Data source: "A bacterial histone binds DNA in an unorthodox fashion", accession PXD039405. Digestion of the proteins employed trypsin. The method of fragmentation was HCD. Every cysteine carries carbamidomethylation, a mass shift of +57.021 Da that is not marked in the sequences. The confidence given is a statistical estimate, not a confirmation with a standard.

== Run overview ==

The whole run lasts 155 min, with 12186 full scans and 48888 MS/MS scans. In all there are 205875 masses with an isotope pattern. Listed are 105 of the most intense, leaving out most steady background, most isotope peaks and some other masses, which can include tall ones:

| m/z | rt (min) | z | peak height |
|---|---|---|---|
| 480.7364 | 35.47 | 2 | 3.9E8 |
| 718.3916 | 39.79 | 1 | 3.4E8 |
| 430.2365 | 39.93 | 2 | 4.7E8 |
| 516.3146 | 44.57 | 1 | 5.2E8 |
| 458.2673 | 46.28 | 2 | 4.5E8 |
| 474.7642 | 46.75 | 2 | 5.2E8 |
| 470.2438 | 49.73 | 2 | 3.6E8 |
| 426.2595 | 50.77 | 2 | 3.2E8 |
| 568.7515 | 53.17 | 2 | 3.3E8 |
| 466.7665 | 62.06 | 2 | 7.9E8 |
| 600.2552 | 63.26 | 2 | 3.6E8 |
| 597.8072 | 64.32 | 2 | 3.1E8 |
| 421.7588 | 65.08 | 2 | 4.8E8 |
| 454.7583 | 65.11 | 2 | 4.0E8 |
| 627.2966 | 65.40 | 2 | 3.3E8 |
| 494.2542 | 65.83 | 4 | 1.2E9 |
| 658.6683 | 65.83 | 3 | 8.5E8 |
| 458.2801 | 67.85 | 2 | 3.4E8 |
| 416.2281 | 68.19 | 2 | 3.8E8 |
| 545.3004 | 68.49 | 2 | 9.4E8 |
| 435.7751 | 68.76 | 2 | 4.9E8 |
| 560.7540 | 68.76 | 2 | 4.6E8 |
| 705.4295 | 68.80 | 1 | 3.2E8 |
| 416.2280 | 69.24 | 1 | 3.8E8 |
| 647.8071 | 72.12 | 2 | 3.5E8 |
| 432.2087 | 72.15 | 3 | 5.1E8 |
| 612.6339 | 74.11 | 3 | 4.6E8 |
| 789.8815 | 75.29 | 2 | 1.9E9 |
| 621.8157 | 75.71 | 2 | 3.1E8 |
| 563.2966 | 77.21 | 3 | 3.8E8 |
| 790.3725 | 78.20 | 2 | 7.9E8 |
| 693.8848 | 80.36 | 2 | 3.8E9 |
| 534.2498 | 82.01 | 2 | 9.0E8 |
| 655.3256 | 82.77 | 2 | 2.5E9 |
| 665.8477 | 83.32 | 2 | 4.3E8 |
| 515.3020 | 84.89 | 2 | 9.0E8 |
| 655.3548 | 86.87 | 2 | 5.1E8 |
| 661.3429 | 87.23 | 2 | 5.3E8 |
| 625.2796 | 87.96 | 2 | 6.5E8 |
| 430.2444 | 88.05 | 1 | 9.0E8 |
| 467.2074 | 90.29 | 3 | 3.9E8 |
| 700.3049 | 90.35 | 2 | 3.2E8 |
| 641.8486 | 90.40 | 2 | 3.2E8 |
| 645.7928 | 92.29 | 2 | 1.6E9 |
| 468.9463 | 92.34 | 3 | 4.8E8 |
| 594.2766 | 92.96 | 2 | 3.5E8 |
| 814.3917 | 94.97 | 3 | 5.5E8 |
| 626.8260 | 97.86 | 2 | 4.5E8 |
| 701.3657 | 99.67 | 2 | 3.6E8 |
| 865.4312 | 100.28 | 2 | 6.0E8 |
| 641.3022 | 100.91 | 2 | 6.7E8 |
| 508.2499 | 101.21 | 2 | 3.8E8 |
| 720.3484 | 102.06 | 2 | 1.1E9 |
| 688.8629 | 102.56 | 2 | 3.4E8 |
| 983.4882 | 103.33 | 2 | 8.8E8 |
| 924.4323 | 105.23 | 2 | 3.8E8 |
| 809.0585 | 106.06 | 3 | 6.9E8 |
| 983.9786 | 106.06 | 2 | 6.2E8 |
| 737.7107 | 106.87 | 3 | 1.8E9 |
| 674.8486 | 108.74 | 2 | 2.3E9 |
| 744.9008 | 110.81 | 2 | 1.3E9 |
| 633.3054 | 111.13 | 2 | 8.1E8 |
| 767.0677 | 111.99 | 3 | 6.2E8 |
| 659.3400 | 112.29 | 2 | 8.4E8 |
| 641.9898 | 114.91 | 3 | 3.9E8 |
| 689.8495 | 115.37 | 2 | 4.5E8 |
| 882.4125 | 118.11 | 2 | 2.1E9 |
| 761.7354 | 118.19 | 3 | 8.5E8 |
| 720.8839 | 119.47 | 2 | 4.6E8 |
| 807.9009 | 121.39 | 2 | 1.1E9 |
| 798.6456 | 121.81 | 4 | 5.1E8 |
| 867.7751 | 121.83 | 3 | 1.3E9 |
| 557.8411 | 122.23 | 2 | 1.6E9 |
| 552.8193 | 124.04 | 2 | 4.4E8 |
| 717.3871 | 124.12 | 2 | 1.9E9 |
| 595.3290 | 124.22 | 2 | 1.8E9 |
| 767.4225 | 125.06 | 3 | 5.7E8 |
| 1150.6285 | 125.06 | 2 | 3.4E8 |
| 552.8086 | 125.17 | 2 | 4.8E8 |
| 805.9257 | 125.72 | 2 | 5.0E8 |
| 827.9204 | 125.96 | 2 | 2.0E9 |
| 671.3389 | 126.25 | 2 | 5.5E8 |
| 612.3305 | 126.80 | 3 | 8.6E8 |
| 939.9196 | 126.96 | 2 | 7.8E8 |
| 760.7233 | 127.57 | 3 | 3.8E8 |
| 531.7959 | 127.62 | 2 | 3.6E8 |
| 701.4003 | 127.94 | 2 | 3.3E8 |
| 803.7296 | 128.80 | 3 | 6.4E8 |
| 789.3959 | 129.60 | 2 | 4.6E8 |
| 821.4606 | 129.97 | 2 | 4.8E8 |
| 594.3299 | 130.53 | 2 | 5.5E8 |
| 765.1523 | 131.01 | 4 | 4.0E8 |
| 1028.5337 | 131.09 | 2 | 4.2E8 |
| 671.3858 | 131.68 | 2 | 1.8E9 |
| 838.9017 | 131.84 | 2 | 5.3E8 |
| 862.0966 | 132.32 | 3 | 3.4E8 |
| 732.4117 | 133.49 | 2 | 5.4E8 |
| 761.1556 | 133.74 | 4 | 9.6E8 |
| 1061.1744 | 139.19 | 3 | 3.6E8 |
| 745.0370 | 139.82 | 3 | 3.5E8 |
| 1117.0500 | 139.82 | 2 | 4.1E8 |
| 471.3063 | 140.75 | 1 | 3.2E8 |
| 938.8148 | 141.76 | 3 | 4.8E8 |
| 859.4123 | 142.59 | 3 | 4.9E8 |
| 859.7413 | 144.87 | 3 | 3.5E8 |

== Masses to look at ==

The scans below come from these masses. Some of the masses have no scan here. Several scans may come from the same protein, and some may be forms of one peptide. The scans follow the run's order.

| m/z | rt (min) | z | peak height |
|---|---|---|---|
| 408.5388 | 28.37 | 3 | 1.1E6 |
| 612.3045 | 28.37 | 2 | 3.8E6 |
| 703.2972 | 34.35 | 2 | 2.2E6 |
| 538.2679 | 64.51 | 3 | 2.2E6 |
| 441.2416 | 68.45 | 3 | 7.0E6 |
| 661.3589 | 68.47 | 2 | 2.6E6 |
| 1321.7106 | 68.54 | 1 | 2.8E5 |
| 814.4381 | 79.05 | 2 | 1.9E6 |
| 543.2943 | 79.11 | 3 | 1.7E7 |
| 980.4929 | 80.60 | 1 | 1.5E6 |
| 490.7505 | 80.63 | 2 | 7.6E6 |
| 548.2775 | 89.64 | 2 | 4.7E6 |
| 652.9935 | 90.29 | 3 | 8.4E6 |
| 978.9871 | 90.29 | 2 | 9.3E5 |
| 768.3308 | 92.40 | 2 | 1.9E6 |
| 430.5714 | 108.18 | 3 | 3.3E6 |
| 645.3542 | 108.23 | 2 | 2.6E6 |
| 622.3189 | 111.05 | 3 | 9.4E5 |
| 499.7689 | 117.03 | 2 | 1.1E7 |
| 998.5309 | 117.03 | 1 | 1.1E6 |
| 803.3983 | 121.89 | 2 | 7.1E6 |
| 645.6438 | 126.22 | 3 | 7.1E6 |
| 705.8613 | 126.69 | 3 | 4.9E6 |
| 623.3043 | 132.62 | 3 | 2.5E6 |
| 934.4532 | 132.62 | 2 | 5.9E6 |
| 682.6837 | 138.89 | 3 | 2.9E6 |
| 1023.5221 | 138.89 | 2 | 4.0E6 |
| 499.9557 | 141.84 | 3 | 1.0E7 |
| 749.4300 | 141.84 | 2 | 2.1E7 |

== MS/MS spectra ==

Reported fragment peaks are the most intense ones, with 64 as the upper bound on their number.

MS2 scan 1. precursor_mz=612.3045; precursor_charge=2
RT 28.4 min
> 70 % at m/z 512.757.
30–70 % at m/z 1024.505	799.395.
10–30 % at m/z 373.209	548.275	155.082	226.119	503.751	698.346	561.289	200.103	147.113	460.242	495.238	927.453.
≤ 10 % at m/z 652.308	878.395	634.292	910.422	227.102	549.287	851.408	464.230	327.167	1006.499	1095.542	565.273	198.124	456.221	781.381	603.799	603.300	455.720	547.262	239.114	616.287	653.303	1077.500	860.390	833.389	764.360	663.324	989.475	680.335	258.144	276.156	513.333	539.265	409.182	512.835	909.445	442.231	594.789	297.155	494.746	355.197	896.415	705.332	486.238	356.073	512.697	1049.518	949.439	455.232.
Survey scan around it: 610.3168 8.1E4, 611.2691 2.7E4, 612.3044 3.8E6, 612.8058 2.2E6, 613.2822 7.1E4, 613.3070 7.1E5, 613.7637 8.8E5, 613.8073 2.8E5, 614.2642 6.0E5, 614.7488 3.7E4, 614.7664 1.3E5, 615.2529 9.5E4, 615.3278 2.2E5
Matched peaks: 147.113 -> y1 +K; 276.156 -> y2 +E; 373.209 -> y3 +P; 460.242 -> y4 +S; 561.289 -> y5 +T; 698.346 -> y6 +H; 799.395 -> y7 +T; 927.453 -> y8 +Q; 464.230 -> y8²⁺; 1024.505 -> y9 +P; 512.757 -> y9²⁺; 1095.542 -> y10 +A; 548.275 -> y10²⁺; 200.103 -> b3 +GAA; 297.155 -> b4 +P; 663.324 -> b7 +QTH; 851.408 -> b9 +TS; 1077.500 -> b11 +PE; 258.144 -> y2-H2O; 355.197 -> y3-H2O; 442.231 -> y4-H2O; 680.335 -> y6-H2O; 781.381 -> y7-H2O; 909.445 -> y8-H2O; 910.422 -> y8-NH3; 455.720 -> y8-NH3²⁺; 1006.499 -> y9-H2O; 503.751 -> y9-H2O²⁺; 539.265 -> y10-H2O²⁺; 833.389 -> b9-H2O; 603.300 -> prec-H2O²⁺; 198.124 -> int(PQ-CO); 226.119 -> int(PQ); 227.102 -> int(PE); 239.114 -> int(TH); 327.167 -> int(PQT); 565.273 -> int(PQTHT); 652.308 -> int(PQTHTS); 456.221 -> y8-NH3²⁺ isotope; 603.799 -> prec-H2O²⁺ isotope
Suggested sequence: GAAPQTHTSPEK, probability 0.99

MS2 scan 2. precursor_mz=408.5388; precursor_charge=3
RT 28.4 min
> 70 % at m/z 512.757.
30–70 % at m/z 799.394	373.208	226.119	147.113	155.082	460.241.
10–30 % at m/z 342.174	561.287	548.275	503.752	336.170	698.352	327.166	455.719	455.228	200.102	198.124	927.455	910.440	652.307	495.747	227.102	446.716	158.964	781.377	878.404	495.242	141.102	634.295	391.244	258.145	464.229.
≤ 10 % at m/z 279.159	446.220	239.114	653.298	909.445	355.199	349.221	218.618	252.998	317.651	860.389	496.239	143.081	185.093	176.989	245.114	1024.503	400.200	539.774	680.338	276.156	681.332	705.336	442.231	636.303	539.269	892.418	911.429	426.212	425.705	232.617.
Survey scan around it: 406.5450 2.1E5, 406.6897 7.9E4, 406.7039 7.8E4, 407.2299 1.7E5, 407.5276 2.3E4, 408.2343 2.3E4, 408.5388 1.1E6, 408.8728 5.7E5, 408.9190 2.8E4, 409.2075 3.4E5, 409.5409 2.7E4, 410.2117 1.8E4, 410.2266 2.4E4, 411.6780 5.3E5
The same neutral mass as scan 1, at another charge and at about the same time. The peaks in common include that scan's y5, y6, y7, y8, y8²⁺, y9, y9²⁺ and y10²⁺.
Matched peaks: 147.113 -> y1 +K; 276.156 -> y2 +E; 373.208 -> y3 +P; 460.241 -> y4 +S; 561.287 -> y5 +T; 698.352 -> y6 +H; 799.394 -> y7 +T; 400.200 -> y7²⁺; 927.455 -> y8 +Q; 464.229 -> y8²⁺; 1024.503 -> y9 +P; 512.757 -> y9²⁺; 342.174 -> y9³⁺; 548.275 -> y10²⁺ +A; 200.102 -> b3 +GAA; 258.145 -> y2-H2O; 355.199 -> y3-H2O; 442.231 -> y4-H2O; 680.338 -> y6-H2O; 781.377 -> y7-H2O; 909.445 -> y8-H2O; 910.440 -> y8-NH3; 455.228 -> y8-H2O²⁺; 455.719 -> y8-NH3²⁺; 503.752 -> y9-H2O²⁺; 539.269 -> y10-H2O²⁺; 143.081 -> int(AA); 185.093 -> int(SP); 198.124 -> int(PQ-CO); 226.119 -> int(PQ); 227.102 -> int(PE); 239.114 -> int(TH); 327.166 -> int(PQT); 652.307 -> int(PQTHTS); 539.774 -> y10-H2O²⁺ isotope
Suggested sequence: GAAPQTHTSPEK, probability 0.99

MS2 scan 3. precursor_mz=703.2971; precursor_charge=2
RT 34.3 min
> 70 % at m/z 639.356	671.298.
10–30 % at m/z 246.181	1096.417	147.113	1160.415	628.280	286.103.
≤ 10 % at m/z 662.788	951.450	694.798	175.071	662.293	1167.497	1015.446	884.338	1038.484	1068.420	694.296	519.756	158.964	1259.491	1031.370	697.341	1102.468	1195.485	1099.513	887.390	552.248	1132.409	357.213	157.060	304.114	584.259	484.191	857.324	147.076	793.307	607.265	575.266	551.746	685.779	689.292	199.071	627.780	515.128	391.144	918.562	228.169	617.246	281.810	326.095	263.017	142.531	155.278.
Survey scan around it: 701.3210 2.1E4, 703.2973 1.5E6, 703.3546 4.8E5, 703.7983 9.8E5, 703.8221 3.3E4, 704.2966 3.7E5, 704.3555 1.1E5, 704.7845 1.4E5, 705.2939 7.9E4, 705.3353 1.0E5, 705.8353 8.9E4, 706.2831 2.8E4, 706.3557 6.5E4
Matched peaks: nothing assigned
Suggested sequence: no peptide assigned

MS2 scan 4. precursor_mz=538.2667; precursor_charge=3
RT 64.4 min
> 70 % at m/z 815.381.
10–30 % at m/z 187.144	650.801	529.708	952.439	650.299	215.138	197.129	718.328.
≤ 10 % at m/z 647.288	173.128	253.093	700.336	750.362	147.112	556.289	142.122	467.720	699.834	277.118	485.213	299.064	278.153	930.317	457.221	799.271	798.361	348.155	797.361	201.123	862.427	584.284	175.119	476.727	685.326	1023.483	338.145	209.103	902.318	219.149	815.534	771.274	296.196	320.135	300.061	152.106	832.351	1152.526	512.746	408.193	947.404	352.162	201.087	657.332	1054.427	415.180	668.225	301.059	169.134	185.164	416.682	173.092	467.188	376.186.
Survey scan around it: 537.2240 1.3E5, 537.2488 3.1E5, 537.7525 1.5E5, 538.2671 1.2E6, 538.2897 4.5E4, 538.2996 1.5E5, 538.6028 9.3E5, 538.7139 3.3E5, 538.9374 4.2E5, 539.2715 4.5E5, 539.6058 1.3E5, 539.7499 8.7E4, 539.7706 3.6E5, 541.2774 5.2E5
Matched peaks: 175.119 -> y1 +R; 647.288 -> y6; 718.328 -> y7 +A; 815.381 -> y8 +P; 408.193 -> y8²⁺; 952.439 -> y9 +H; 476.727 -> y9²⁺; 1023.483 -> y10 +A; 1152.526 -> y11 +E; 650.299 -> y12²⁺ +F; 699.834 -> y13²⁺ +V; 750.362 -> y14²⁺ +T; 215.138 -> b2 +IT; 415.180 -> y3-NH3; 797.361 -> y8-H2O; 798.361 -> y8-NH3; 467.720 -> y9-H2O²⁺; 197.129 -> b2-H2O; 296.196 -> b3-H2O; 187.144 -> a2; 173.092 -> int(EA-CO); 173.128 -> int(TV-CO); 201.087 -> int(EA); 201.123 -> int(TV); 209.103 -> int(AH); 277.118 -> int(FE); 320.135 -> int(EAH-H2O); 338.145 -> int(EAH); 348.155 -> int(FEA); 376.186 -> int(VFE); 485.213 -> int(FEAH); 650.801 -> y12²⁺ isotope; 700.336 -> y13²⁺ isotope
Suggested sequence: ITVFEAHPAGGTPCR, probability 0.99

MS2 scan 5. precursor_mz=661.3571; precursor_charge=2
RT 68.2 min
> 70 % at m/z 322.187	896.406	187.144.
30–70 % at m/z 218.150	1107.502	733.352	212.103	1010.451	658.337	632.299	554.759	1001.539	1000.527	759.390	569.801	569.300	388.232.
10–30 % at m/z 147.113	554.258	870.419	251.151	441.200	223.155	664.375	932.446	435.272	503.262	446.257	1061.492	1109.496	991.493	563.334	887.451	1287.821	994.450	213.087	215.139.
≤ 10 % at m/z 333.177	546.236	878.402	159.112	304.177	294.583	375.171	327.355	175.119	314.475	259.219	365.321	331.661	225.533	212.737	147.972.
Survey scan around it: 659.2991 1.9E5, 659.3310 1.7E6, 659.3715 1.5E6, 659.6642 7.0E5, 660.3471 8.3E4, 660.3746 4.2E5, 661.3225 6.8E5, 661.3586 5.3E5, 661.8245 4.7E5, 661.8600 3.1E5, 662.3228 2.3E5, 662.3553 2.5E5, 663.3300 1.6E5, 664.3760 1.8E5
Matched peaks: 147.113 -> y1 +K; 218.150 -> y2 +A; 333.177 -> y3 +D; 446.257 -> y4 +L; 658.337 -> y6 +PD; 759.390 -> y7 +T; 887.451 -> y8 +Q; 1000.527 -> y9 +L; 569.300 -> y10²⁺ +H; 322.187 -> b3 +LAH; 435.272 -> b4 +L; 563.334 -> b5 +Q; 664.375 -> b6 +T; 870.419 -> y8-NH3; 304.177 -> b3-H2O; 441.200 -> int(PDLD); 569.801 -> y10²⁺ isotope; 1001.539 -> y9 isotope
Suggested sequence: LAHLQTPDLDAK, probability 0.99

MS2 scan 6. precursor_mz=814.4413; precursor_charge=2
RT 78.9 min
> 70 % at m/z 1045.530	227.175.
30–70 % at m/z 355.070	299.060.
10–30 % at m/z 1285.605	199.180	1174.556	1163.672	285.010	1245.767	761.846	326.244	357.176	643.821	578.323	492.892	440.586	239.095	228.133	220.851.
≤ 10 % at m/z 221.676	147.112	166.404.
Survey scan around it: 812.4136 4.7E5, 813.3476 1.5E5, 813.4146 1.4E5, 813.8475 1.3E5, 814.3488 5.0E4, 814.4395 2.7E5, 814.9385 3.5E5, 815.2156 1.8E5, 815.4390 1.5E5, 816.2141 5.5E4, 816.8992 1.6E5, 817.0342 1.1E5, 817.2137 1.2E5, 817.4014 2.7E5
Matched peaks: 147.112 -> y1 +K; 1045.530 -> y9; 227.175 -> b2 +LL; 326.244 -> b3 +V; 1285.605 -> y11-NH3; 199.180 -> a2; 228.133 -> int(VQ); 357.176 -> int(VQE)
Suggested sequence: LLVQEPYHAITTDK, probability 0.90

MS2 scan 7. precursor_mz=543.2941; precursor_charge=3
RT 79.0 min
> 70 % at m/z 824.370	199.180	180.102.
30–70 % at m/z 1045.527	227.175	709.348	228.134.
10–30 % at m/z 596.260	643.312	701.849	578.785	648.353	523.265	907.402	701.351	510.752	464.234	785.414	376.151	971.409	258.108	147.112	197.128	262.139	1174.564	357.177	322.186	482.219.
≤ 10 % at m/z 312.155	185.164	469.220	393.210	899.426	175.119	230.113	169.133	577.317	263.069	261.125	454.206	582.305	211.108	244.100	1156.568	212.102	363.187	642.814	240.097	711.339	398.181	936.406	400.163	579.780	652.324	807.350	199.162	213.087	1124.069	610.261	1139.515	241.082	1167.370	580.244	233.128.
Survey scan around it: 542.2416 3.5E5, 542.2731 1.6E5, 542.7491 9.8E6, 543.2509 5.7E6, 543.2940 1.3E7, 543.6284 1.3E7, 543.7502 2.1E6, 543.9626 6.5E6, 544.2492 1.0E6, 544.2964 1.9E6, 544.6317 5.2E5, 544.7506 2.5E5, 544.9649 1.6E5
Same neutral mass as scan 6, in a different charge state and at about the same time. The peaks in common include that scan's b2, y1 and y9.
Matched peaks: 147.112 -> y1 +K; 262.139 -> y2 +D; 363.187 -> y3 +T; 464.234 -> y4 +T; 577.317 -> y5 +I; 648.353 -> y6 +A; 785.414 -> y7 +H; 393.210 -> y7²⁺; 1045.527 -> y9 +PY; 523.265 -> y9²⁺; 1174.564 -> y10 +E; 701.351 -> y12²⁺ +VQ; 227.175 -> b2 +LL; 1156.568 -> y10-H2O; 578.785 -> y10-H2O²⁺; 642.814 -> y11-H2O²⁺; 199.180 -> a2; 322.186 -> int(HAI); 357.177 -> int(VQE); 398.181 -> int(PYH); 469.220 -> int(PYHA); 582.305 -> int(PYHAI); 701.849 -> y12²⁺ isotope
Suggested sequence: LLVQEPYHAITTDK, probability 0.99

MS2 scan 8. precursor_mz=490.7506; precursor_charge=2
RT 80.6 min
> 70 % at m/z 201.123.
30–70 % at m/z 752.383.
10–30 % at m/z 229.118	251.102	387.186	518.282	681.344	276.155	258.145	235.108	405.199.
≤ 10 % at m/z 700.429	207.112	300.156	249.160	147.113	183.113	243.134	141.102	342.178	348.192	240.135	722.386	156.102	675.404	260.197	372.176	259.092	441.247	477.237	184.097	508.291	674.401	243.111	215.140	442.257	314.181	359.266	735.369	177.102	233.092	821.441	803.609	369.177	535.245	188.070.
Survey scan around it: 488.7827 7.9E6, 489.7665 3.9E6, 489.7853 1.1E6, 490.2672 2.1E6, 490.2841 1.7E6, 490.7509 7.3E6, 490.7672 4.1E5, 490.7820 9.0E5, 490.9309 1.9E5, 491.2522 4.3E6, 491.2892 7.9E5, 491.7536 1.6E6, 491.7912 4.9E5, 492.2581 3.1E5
Matched peaks: 147.113 -> y1 +K; 276.155 -> y2 +E; 405.199 -> y3 +E; 518.282 -> y4 +I; 681.344 -> y5 +Y; 752.383 -> y6 +A; 229.118 -> b2 +DL; 300.156 -> b3 +A; 258.145 -> y2-H2O; 387.186 -> y3-H2O; 201.123 -> a2; 207.112 -> int(AY-CO); 215.140 -> int(IE-CO); 235.108 -> int(AY); 243.134 -> int(IE); 259.092 -> int(EE); 348.192 -> int(LAY); 372.176 -> int(IEE); 477.237 -> int(AYIE)
Suggested sequence: DLAYIEEK, probability 0.99

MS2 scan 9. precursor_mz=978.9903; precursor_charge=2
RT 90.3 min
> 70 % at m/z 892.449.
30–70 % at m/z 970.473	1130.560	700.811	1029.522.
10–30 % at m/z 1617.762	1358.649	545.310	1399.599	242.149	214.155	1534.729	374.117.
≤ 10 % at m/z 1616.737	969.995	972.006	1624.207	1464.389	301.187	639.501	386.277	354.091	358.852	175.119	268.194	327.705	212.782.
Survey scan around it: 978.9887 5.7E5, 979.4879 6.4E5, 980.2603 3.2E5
Matched peaks: 175.119 -> y1 +R; 545.310 -> y4 +EIQ; 892.449 -> y7 +PSY; 1029.522 -> y8 +H; 1130.560 -> y9 +T; 1358.649 -> y11 +DL; 1616.737 -> y13 +EE; 242.149 -> b2 +QL; 214.155 -> a2; 969.995 -> prec-H2O²⁺; 970.473 -> prec-NH3²⁺; 374.117 -> int(EED)
Suggested sequence: QLVEEDLTHPSYEIQR, probability 0.99

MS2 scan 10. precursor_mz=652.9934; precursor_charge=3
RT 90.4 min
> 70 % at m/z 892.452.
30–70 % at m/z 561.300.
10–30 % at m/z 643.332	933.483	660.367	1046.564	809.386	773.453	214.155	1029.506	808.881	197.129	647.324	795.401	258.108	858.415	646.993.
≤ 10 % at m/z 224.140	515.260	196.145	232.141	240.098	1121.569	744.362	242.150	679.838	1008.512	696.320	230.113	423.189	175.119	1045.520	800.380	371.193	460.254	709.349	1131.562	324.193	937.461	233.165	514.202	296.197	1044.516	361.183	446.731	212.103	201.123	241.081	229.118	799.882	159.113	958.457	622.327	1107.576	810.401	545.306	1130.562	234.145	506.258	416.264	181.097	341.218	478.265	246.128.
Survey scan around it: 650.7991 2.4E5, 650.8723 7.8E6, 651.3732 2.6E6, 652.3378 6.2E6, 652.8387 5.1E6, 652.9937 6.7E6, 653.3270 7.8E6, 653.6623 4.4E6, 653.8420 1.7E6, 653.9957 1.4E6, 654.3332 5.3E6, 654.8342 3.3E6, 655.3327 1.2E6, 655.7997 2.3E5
The same neutral mass as scan 9, in a different charge state and at about the same time. Recurring here: scan 9's b2, y1, y4, y7, y8 and y9.
Matched peaks: 175.119 -> y1 +R; 416.264 -> y3 +IQ; 545.306 -> y4 +E; 795.401 -> y6 +SY; 892.452 -> y7 +P; 446.731 -> y7²⁺; 1029.506 -> y8 +H; 515.260 -> y8²⁺; 1130.562 -> y9 +T; 622.327 -> y10²⁺ +L; 679.838 -> y11²⁺ +D; 744.362 -> y12²⁺ +E; 808.881 -> y13²⁺ +E; 858.415 -> y14²⁺ +V; 242.150 -> b2 +QL; 341.218 -> b3 +V; 506.258 -> y8-H2O²⁺; 799.882 -> y13-H2O²⁺; 224.140 -> b2-H2O; 324.193 -> b3-NH3; 696.320 -> b6-H2O; 214.155 -> a2; 646.993 -> prec-H2O³⁺; 647.324 -> prec-NH3³⁺; 201.123 -> int(VE-CO); 229.118 -> int(VE); 371.193 -> int(EIQ); 800.380 -> y13-H2O²⁺ isotope; 809.386 -> y13²⁺ isotope; 1131.562 -> y9 isotope
Suggested sequence: QLVEEDLTHPSYEIQR, probability 0.99

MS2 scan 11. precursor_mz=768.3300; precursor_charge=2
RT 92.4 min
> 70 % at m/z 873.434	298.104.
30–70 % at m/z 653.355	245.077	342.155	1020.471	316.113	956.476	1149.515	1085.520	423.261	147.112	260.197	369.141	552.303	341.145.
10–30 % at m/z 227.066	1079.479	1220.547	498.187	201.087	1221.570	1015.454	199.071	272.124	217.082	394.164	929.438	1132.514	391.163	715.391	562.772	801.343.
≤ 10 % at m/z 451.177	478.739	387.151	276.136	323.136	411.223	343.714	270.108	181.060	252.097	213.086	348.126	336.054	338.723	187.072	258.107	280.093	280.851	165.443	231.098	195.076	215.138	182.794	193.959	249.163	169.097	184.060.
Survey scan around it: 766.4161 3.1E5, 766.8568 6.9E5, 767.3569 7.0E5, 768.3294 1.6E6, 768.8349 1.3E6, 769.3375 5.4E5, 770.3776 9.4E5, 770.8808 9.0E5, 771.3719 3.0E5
Matched peaks: 147.112 -> y1 +K; 260.197 -> y2 +L; 423.261 -> y3 +Y; 552.303 -> y4 +E; 653.355 -> y5 +T; 873.434 -> y7 +GY; 1020.471 -> y8 +M[+15.9949]; 1149.515 -> y9 +E; 1220.547 -> y10 +A; 245.077 -> b2 +ED; 316.113 -> b3 +A; 387.151 -> b4 +A; 956.476 -> y8-CH4SO; 1085.520 -> y9-CH4SO; 227.066 -> b2-H2O; 298.104 -> b3-H2O; 369.141 -> b4-H2O; 498.187 -> b5-H2O; 217.082 -> a2; 187.072 -> int(DA); 201.087 -> int(AE); 213.086 -> int(TE-H2O); 231.098 -> int(TE); 258.107 -> int(DAA); 272.124 -> int(AAE)
Suggested sequence: EDAAEM[+15.9949]GYTEYLK, probability 0.99

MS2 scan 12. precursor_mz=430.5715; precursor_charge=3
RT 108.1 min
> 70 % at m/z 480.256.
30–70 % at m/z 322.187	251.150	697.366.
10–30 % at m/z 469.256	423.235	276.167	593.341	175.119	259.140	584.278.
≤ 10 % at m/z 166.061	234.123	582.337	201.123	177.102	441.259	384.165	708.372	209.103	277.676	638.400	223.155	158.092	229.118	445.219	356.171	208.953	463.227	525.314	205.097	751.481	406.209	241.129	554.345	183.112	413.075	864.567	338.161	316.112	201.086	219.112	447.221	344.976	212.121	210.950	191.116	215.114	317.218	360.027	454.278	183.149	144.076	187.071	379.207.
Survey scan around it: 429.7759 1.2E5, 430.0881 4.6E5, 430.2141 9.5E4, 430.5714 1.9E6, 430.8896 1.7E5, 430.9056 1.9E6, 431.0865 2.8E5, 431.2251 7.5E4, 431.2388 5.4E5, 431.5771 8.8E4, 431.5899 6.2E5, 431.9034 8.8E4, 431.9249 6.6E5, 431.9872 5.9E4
Matched peaks: 175.119 -> y1 +R; 276.167 -> y2 +T; 423.235 -> y3 +F; 212.121 -> y3²⁺; 480.256 -> y4 +G; 593.341 -> y5 +I; 708.372 -> y6 +D; 251.150 -> b2 +IH; 322.187 -> b3 +A; 469.256 -> b4 +F; 582.337 -> b5 +I; 697.366 -> b6 +D; 158.092 -> y1-NH3; 259.140 -> y2-NH3; 406.209 -> y3-NH3; 463.227 -> y4-NH3; 223.155 -> a2; 441.259 -> a4; 554.345 -> a5; 177.102 -> int(GF-CO); 191.116 -> int(AF-CO); 201.123 -> int(ID-CO); 205.097 -> int(GF); 209.103 -> int(HA); 219.112 -> int(AF); 229.118 -> int(ID); 356.171 -> int(HAF); 447.221 -> int(AFID)
Suggested sequence: IHAFIDIGFTR, probability 0.99

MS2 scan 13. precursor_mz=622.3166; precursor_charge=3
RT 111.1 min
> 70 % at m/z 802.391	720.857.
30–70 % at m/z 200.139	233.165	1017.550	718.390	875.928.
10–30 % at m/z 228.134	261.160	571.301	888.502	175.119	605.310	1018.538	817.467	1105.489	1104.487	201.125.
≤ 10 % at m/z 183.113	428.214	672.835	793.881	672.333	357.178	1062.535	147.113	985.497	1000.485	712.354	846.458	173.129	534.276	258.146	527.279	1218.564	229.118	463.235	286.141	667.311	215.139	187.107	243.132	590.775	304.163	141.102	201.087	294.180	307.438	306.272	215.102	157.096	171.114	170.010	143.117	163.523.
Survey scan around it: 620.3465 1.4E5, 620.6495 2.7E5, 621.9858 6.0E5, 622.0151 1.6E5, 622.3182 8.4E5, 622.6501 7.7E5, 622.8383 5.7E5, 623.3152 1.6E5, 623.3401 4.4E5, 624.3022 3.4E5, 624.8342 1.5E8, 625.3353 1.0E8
Matched peaks: 175.119 -> y1 +R; 304.163 -> y2 +E; 985.497 -> y7; 571.301 -> y8²⁺ +R; 672.333 -> y10²⁺ +SD; 720.857 -> y11²⁺ +P; 802.391 -> y12²⁺ +Y; 875.928 -> y13²⁺ +F; 261.160 -> b2 +IF; 793.881 -> y12-NH3²⁺; 233.165 -> a2; 215.139 -> int(LE-CO); 243.132 -> int(LE); 672.835 -> y10²⁺ isotope
Suggested sequence: IFYPSDRYEYLLER selected as M+1, probability 0.50; or IFYPSDRYEYLIER selected as M+1, probability 0.50

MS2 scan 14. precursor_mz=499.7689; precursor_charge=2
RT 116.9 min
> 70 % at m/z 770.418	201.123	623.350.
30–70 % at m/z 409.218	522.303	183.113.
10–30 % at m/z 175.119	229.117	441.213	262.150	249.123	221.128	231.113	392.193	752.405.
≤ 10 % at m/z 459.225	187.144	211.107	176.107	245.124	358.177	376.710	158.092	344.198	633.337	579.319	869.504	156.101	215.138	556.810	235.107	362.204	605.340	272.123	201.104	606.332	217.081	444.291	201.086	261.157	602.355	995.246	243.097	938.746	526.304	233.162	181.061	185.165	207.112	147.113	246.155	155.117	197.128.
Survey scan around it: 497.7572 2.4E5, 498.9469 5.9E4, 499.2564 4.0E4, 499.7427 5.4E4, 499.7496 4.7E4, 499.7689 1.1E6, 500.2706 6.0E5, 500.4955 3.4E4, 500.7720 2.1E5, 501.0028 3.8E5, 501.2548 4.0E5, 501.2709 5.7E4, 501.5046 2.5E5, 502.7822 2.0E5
Matched peaks: 175.119 -> y1 +R; 262.150 -> y2 +S; 409.218 -> y3 +F; 522.303 -> y4 +L; 623.350 -> y5 +T; 770.418 -> y6 +F; 229.117 -> b2 +EV; 158.092 -> y1-NH3; 245.124 -> y2-NH3; 392.193 -> y3-NH3; 605.340 -> y5-H2O; 752.405 -> y6-H2O; 376.710 -> y6-H2O²⁺; 211.107 -> b2-H2O; 358.177 -> b3-H2O; 459.225 -> b4-H2O; 201.123 -> a2; 187.144 -> int(TL-CO); 197.128 -> int(TL-H2O); 207.112 -> int(FS-CO); 215.138 -> int(TL); 221.128 -> int(FT-CO); 231.113 -> int(FT-H2O); 233.162 -> int(LF-CO); 235.107 -> int(FS); 249.123 -> int(FT); 261.157 -> int(LF); 344.198 -> int(FTL-H2O); 362.204 -> int(FTL)
Suggested sequence: EVFTLFSR, probability 0.99

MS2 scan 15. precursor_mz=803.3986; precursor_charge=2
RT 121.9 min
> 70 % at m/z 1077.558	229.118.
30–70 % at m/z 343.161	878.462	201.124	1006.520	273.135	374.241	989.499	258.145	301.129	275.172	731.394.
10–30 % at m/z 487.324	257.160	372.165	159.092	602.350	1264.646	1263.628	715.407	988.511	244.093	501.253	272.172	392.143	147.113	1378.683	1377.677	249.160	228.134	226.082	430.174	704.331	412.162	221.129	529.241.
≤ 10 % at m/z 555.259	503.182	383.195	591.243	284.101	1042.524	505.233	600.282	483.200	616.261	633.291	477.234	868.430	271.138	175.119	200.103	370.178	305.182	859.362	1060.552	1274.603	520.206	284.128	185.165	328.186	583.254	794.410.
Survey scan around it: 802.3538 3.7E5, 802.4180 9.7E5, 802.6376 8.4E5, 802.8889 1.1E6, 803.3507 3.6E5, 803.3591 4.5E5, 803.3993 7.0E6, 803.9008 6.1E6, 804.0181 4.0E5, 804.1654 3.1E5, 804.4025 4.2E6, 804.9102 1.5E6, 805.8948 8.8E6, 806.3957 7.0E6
Matched peaks: 147.113 -> y1 +K; 275.172 -> y2 +Q; 374.241 -> y3 +V; 487.324 -> y4 +I; 602.350 -> y5 +D; 731.394 -> y6 +E; 878.462 -> y7 +F; 1006.520 -> y8 +Q; 1077.558 -> y9 +A; 1263.628 -> y10 +W; 1377.677 -> y11 +N; 229.118 -> b2 +VE; 343.161 -> b3 +N; 529.241 -> b4 +W; 600.282 -> b5 +A; 257.160 -> y2-H2O; 258.145 -> y2-NH3; 988.511 -> y8-H2O; 989.499 -> y8-NH3; 583.254 -> b5-NH3; 201.124 -> a2; 200.103 -> int(AQ); 226.082 -> int(EN-H2O); 228.134 -> int(VQ); 244.093 -> int(EN); 273.135 -> int(NW-CO); 301.129 -> int(NW); 328.186 -> int(DIV); 372.165 -> int(NWA); 392.143 -> int(FED); 412.162 -> int(ENW-H2O); 430.174 -> int(ENW); 505.233 -> int(FEDI); 520.206 -> int(QFED); 159.092 -> imm. W; 1378.683 -> y11 isotope
Suggested sequence: VENWAQFEDIVQK, probability 0.99

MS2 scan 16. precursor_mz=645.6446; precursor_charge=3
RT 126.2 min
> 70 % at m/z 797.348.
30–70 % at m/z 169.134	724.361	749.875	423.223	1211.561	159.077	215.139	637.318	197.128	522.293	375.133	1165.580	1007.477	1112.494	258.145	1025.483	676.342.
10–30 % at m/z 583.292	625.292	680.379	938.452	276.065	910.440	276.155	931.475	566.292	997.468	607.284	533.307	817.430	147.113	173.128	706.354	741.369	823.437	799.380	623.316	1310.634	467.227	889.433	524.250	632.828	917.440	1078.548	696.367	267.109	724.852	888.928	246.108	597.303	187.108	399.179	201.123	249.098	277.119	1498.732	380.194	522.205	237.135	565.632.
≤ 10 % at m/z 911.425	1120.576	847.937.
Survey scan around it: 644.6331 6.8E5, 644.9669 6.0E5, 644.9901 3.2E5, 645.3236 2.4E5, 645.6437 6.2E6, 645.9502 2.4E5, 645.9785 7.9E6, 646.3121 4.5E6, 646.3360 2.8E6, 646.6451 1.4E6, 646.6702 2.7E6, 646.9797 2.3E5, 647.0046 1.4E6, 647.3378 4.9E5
Matched peaks: 147.113 -> y1 +K; 276.155 -> y2 +E; 423.223 -> y3 +F; 522.293 -> y4 +V; 637.318 -> y5 +D; 797.348 -> y6 +C; 399.179 -> y6²⁺; 910.440 -> y7 +L; 997.468 -> y8 +S; 1112.494 -> y9 +D; 1211.561 -> y10 +V; 1310.634 -> y11 +V; 888.928 -> y15²⁺; 917.440 -> y16²⁺ +G; 159.077 -> b2 +TG; 246.108 -> b3 +S; 625.292 -> b6 +LEH; 724.361 -> b7 +V; 823.437 -> b8 +V; 938.452 -> b9 +D; 1025.483 -> b10 +S; 258.145 -> y2-H2O; 607.284 -> b6-H2O; 706.354 -> b7-H2O; 1007.477 -> b10-H2O; 1120.576 -> b11-H2O; 597.303 -> a6; 696.367 -> a7; 173.128 -> int(SL-CO); 201.123 -> int(SL); 237.135 -> int(HV); 249.098 -> int(EH-H2O); 267.109 -> int(EH); 276.065 -> int(CD); 277.119 -> int(FE); 375.133 -> int(CDV); 380.194 -> int(LEH); 467.227 -> int(SLEH); 522.205 -> int(CDVF); 889.433 -> y15²⁺ isotope
Suggested sequence: TGSLEHVVDSLCDVFEK, probability 0.99

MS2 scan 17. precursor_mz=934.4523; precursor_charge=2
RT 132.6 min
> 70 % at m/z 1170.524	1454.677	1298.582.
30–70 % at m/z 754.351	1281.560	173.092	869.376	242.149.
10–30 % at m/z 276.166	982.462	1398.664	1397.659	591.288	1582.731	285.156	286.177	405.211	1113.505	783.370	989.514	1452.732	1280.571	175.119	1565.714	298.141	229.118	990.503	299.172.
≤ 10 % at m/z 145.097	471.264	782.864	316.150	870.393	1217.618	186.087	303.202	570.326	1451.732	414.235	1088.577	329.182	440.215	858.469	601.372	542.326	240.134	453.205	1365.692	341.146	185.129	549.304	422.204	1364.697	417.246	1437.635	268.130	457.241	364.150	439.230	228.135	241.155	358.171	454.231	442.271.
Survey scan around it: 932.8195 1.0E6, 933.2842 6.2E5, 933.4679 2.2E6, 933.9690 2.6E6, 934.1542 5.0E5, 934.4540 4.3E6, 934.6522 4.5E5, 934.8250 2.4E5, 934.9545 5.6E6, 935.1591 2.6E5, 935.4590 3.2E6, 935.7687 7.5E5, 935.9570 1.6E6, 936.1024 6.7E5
Matched peaks: 175.119 -> y1 +R; 276.166 -> y2 +T; 405.211 -> y3 +E; 591.288 -> y4 +W; 754.351 -> y5 +Y; 869.376 -> y6 +D; 982.462 -> y7 +L; 1113.505 -> y8 +M; 1170.524 -> y9 +G; 1298.582 -> y10 +Q; 1397.659 -> y11 +V; 1454.677 -> y12 +G; 1582.731 -> y13 +Q; 173.092 -> b2 +TA; 286.177 -> b3 +L; 414.235 -> b4 +Q; 471.264 -> b5 +G; 570.326 -> b6 +V; 1280.571 -> y10-H2O; 1281.560 -> y10-NH3; 1437.635 -> y12-NH3; 1565.714 -> y13-NH3; 782.864 -> y13-H2O²⁺; 454.231 -> b5-NH3; 145.097 -> a2; 185.129 -> int(AL); 186.087 -> int(QG); 228.135 -> int(VQ); 242.149 -> int(LQ); 285.156 -> int(QGV); 299.172 -> int(LQG); 783.370 -> y13-H2O²⁺ isotope; 1398.664 -> y11 isotope
Suggested sequence: TALQGVQGMLDYWETR, probability 0.99
Looks chimeric with: IDSVSFEVMEQALAQAK (2+), giving 229.118 -> b2; 316.150 -> b3; 417.246 -> y4; 601.372 -> y6; 858.469 -> y8; 989.514 -> y9; 1088.577 -> y10; 1217.618 -> y11; 1364.697 -> y12

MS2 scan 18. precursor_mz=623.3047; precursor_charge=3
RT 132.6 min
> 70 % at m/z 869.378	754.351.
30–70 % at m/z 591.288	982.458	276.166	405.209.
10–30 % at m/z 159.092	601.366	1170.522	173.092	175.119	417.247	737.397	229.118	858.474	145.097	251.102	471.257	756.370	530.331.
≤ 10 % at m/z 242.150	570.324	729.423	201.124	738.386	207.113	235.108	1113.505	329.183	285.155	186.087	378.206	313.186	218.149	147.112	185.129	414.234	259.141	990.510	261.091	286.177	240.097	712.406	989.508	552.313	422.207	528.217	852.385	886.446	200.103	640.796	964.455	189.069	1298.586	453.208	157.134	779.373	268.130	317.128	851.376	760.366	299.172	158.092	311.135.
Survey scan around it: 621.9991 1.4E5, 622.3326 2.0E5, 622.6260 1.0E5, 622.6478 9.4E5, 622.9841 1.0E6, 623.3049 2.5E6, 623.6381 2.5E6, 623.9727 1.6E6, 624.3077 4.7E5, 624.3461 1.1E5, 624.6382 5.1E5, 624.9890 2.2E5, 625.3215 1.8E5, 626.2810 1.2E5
The same neutral mass as scan 17, in a different charge state and at about the same time. Recurring here: that scan's y3, y4, y5, y6, y7, y8, y9 and y10.
Matched peaks: 175.119 -> y1 +R; 276.166 -> y2 +T; 405.209 -> y3 +E; 591.288 -> y4 +W; 754.351 -> y5 +Y; 869.378 -> y6 +D; 982.458 -> y7 +L; 1113.505 -> y8 +M; 1170.522 -> y9 +G; 1298.586 -> y10 +Q; 173.092 -> b2 +TA; 286.177 -> b3 +L; 414.234 -> b4 +Q; 471.257 -> b5 +G; 570.324 -> b6 +V; 886.446 -> b9 +QGM; 158.092 -> y1-NH3; 259.141 -> y2-NH3; 964.455 -> y7-H2O; 640.796 -> y10-H2O²⁺; 552.313 -> b6-H2O; 737.397 -> b8-H2O; 145.097 -> a2; 157.134 -> int(AL-CO); 185.129 -> int(AL); 186.087 -> int(QG); 189.069 -> int(GM); 242.150 -> int(LQ); 285.155 -> int(QGV); 299.172 -> int(LQG); 313.186 -> int(ALQ); 317.128 -> int(QGM); 159.092 -> imm. W
Suggested sequence: TALQGVQGMLDYWETR, probability 0.99
Looks chimeric with: IDSVSFEVMEQALAQAK (3+), giving 147.112 -> y1; 218.149 -> y2; 229.118 -> b2; 417.247 -> y4; 530.331 -> y5; 601.366 -> y6; 729.423 -> y7; 989.508 -> y9

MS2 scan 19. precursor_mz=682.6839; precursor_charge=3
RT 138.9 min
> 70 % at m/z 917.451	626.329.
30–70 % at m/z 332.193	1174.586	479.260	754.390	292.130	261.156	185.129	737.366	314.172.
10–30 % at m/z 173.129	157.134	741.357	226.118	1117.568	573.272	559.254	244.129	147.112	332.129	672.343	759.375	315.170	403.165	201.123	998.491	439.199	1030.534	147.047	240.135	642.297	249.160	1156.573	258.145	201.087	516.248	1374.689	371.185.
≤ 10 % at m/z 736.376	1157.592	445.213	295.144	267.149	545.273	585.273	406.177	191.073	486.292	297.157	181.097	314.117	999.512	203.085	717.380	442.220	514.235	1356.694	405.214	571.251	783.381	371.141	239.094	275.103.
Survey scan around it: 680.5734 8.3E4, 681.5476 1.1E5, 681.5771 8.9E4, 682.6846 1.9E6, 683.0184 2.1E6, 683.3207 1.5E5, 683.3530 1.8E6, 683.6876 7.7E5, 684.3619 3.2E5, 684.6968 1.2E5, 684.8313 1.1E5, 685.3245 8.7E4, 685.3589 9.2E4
Matched peaks: 147.112 -> y1 +K; 261.156 -> y2 +N; 332.193 -> y3 +A; 479.260 -> y4 +F; 240.135 -> y4²⁺; 626.329 -> y5 +F; 754.390 -> y6 +Q; 917.451 -> y7 +Y; 1030.534 -> y8 +L; 1117.568 -> y9 +S; 1174.586 -> y10 +G; 1374.689 -> y12 +SI; 185.129 -> b2 +IA; 314.172 -> b3 +E; 445.213 -> b4 +M; 516.248 -> b5 +A; 573.272 -> b6 +G; 672.343 -> b7 +V; 759.375 -> b8 +S; 244.129 -> y2-NH3; 315.170 -> y3-NH3; 737.366 -> y6-NH3; 1156.573 -> y10-H2O; 1356.694 -> y12-H2O; 741.357 -> b8-H2O; 998.491 -> b11-H2O; 157.134 -> a2; 545.273 -> a6; 173.129 -> int(SI-CO); 201.087 -> int(AE); 201.123 -> int(SI); 203.085 -> int(MA); 258.145 -> int(SIG); 267.149 -> int(FF-CO); 292.130 -> int(YQ); 295.144 -> int(FF); 314.117 -> int(AEM-H2O); 332.129 -> int(AEM); 403.165 -> int(AEMA); 405.214 -> int(LYQ); 439.199 -> int(YQF)
Suggested sequence: IAEMAGVSIGSLYQFFANK, probability 0.99

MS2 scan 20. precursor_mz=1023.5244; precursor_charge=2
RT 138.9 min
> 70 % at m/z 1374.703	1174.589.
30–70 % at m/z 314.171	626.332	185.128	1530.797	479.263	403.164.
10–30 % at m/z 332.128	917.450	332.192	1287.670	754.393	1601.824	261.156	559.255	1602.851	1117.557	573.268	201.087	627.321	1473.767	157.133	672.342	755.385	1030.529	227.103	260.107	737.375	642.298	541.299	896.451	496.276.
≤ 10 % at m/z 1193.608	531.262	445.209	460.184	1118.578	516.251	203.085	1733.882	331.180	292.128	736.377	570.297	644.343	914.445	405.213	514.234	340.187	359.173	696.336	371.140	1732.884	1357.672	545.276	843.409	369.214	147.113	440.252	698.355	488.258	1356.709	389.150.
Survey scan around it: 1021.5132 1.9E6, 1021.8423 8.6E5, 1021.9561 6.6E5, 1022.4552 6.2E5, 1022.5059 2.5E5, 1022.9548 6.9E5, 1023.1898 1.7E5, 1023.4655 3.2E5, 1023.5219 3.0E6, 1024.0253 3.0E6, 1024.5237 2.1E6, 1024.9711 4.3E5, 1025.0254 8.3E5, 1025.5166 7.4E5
The same neutral mass as scan 19, at another charge and at about the same time. The peaks in common include scan 19's y4, y5, y6, y7, y8, y9, y10 and y12.
Matched peaks: 147.113 -> y1 +K; 261.156 -> y2 +N; 332.192 -> y3 +A; 479.263 -> y4 +F; 626.332 -> y5 +F; 754.393 -> y6 +Q; 917.450 -> y7 +Y; 1030.529 -> y8 +L; 1117.557 -> y9 +S; 1174.589 -> y10 +G; 1287.670 -> y11 +I; 644.343 -> y11²⁺; 1374.703 -> y12 +S; 1473.767 -> y13 +V; 1530.797 -> y14 +G; 1601.824 -> y15 +A; 1732.884 -> y16 +M; 185.128 -> b2 +IA; 314.171 -> b3 +E; 445.209 -> b4 +M; 516.251 -> b5 +A; 573.268 -> b6 +G; 672.342 -> b7 +V; 737.375 -> y6-NH3; 1356.709 -> y12-H2O; 1357.672 -> y12-NH3; 157.133 -> a2; 545.276 -> a6; 201.087 -> int(AE); 203.085 -> int(MA); 260.107 -> int(MAG); 292.128 -> int(YQ); 332.128 -> int(AEM); 359.173 -> int(MAGV); 389.150 -> int(EMAG); 403.164 -> int(AEMA); 405.213 -> int(LYQ); 1733.882 -> y16 isotope
Suggested sequence: IAEMAGVSIGSLYQFFANK, probability 0.99

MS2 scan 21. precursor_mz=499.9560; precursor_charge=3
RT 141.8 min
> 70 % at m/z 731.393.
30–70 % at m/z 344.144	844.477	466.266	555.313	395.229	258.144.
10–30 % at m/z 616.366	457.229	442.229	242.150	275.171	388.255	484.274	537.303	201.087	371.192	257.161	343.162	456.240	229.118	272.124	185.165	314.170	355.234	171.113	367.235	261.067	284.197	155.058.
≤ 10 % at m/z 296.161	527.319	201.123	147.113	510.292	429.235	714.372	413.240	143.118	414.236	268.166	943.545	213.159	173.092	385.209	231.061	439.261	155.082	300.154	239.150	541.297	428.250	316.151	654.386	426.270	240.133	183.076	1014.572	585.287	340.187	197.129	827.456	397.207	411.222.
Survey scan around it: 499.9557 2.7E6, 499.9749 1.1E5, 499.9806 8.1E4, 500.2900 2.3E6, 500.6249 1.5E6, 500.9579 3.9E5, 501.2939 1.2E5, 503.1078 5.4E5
Matched peaks: 147.113 -> y1 +K; 275.171 -> y2 +Q; 388.255 -> y3 +L; 616.366 -> y5 +DL; 731.393 -> y6 +D; 844.477 -> y7 +I; 943.545 -> y8 +V; 201.087 -> b2 +EA; 314.170 -> b3 +I; 413.240 -> b4 +V; 484.274 -> b5 +A; 555.313 -> b6 +A; 654.386 -> b7 +V; 257.161 -> y2-H2O; 258.144 -> y2-NH3; 714.372 -> y6-NH3; 827.456 -> y7-NH3; 183.076 -> b2-H2O; 296.161 -> b3-H2O; 395.229 -> b4-H2O; 466.266 -> b5-H2O; 537.303 -> b6-H2O; 173.092 -> a2; 527.319 -> a6; 143.118 -> int(VA-CO); 171.113 -> int(VA); 185.165 -> int(IV-CO); 201.123 -> int(ID-CO); 213.159 -> int(IV); 229.118 -> int(ID); 231.061 -> int(DD); 242.150 -> int(LQ); 284.197 -> int(AIV); 344.144 -> int(IDD); 355.234 -> int(LLQ); 457.229 -> int(IDDL)
Suggested sequence: EAIVAAVIDDLLQK, probability 0.99

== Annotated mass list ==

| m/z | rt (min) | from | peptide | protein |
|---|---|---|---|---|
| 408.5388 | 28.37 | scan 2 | GAAPQTHTSPEK | Putative transcriptional regulator (Q6ML63) |
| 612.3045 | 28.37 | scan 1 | GAAPQTHTSPEK | Putative transcriptional regulator (Q6ML63) |
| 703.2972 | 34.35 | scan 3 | not assigned | - |
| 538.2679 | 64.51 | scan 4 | ITVFEAHPAGGTPCR | Bd2263 |
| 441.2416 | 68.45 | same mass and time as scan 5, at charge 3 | LAHLQTPDLDAK | Putative transcriptional regulator (Q6ML63) |
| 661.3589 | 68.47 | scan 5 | LAHLQTPDLDAK | Putative transcriptional regulator (Q6ML63) |
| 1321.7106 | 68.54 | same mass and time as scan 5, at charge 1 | LAHLQTPDLDAK | Putative transcriptional regulator (Q6ML63) |
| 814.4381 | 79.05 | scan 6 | LLVQEPYHAITTDK | Putative transcriptional regulator (Q6ML63) |
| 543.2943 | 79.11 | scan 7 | LLVQEPYHAITTDK | Putative transcriptional regulator (Q6ML63) |
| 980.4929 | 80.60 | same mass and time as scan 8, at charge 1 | DLAYIEEK | Putative transcriptional regulator (Q6ML63) |
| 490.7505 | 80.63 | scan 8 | DLAYIEEK | Putative transcriptional regulator (Q6ML63) |
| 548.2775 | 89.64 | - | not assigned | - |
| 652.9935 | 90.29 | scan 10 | QLVEEDLTHPSYEIQR | Bd2263 |
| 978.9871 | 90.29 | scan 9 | QLVEEDLTHPSYEIQR | Bd2263 |
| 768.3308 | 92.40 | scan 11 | EDAAEM[+15.9949]GYTEYLK | Bd2263 |
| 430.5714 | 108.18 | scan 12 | IHAFIDIGFTR | Putative transcriptional regulator (Q6ML63) |
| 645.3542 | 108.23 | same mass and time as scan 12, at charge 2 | IHAFIDIGFTR | Putative transcriptional regulator (Q6ML63) |
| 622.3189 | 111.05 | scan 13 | IFYPSDRYEYLLER selected as M+1 (I or L uncertain) | Bd2263 |
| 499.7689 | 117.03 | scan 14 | EVFTLFSR | Putative transcriptional regulator (Q6ML63) |
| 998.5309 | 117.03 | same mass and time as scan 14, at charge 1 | EVFTLFSR | Putative transcriptional regulator (Q6ML63) |
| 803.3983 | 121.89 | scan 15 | VENWAQFEDIVQK | Bd2263 |
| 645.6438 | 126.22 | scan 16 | TGSLEHVVDSLCDVFEK | Bd2263 |
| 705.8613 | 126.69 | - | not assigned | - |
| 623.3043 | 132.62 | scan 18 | TALQGVQGMLDYWETR | Putative transcriptional regulator (Q6ML63) |
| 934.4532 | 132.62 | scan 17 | TALQGVQGMLDYWETR | Putative transcriptional regulator (Q6ML63) |
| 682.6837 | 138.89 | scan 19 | IAEMAGVSIGSLYQFFANK | Putative transcriptional regulator (Q6ML63) |
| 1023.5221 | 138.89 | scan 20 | IAEMAGVSIGSLYQFFANK | Putative transcriptional regulator (Q6ML63) |
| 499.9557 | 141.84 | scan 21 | EAIVAAVIDDLLQK | Putative transcriptional regulator (Q6ML63) |
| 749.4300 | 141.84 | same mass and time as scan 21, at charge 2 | EAIVAAVIDDLLQK | Putative transcriptional regulator (Q6ML63) |

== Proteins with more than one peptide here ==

- Scans 1, 2, 5, 6, 7, 8, 12, 14, 17, 18, 19, 20 and 21: 9 peptides of Putative transcriptional regulator (Bd2155, Q6ML63). These scans cover residues 2-13, 39-116, 125-140 and 197-204 of its 208 residues.
- Scans 4, 9, 10, 11, 13, 15 and 16: 6 peptides of Putative glutamate--cysteine ligase 2 (Bd2263, Q6MKW4). These scans cover residues 110-123, 184-211, 323-351 and 357-373 of its 378 residues.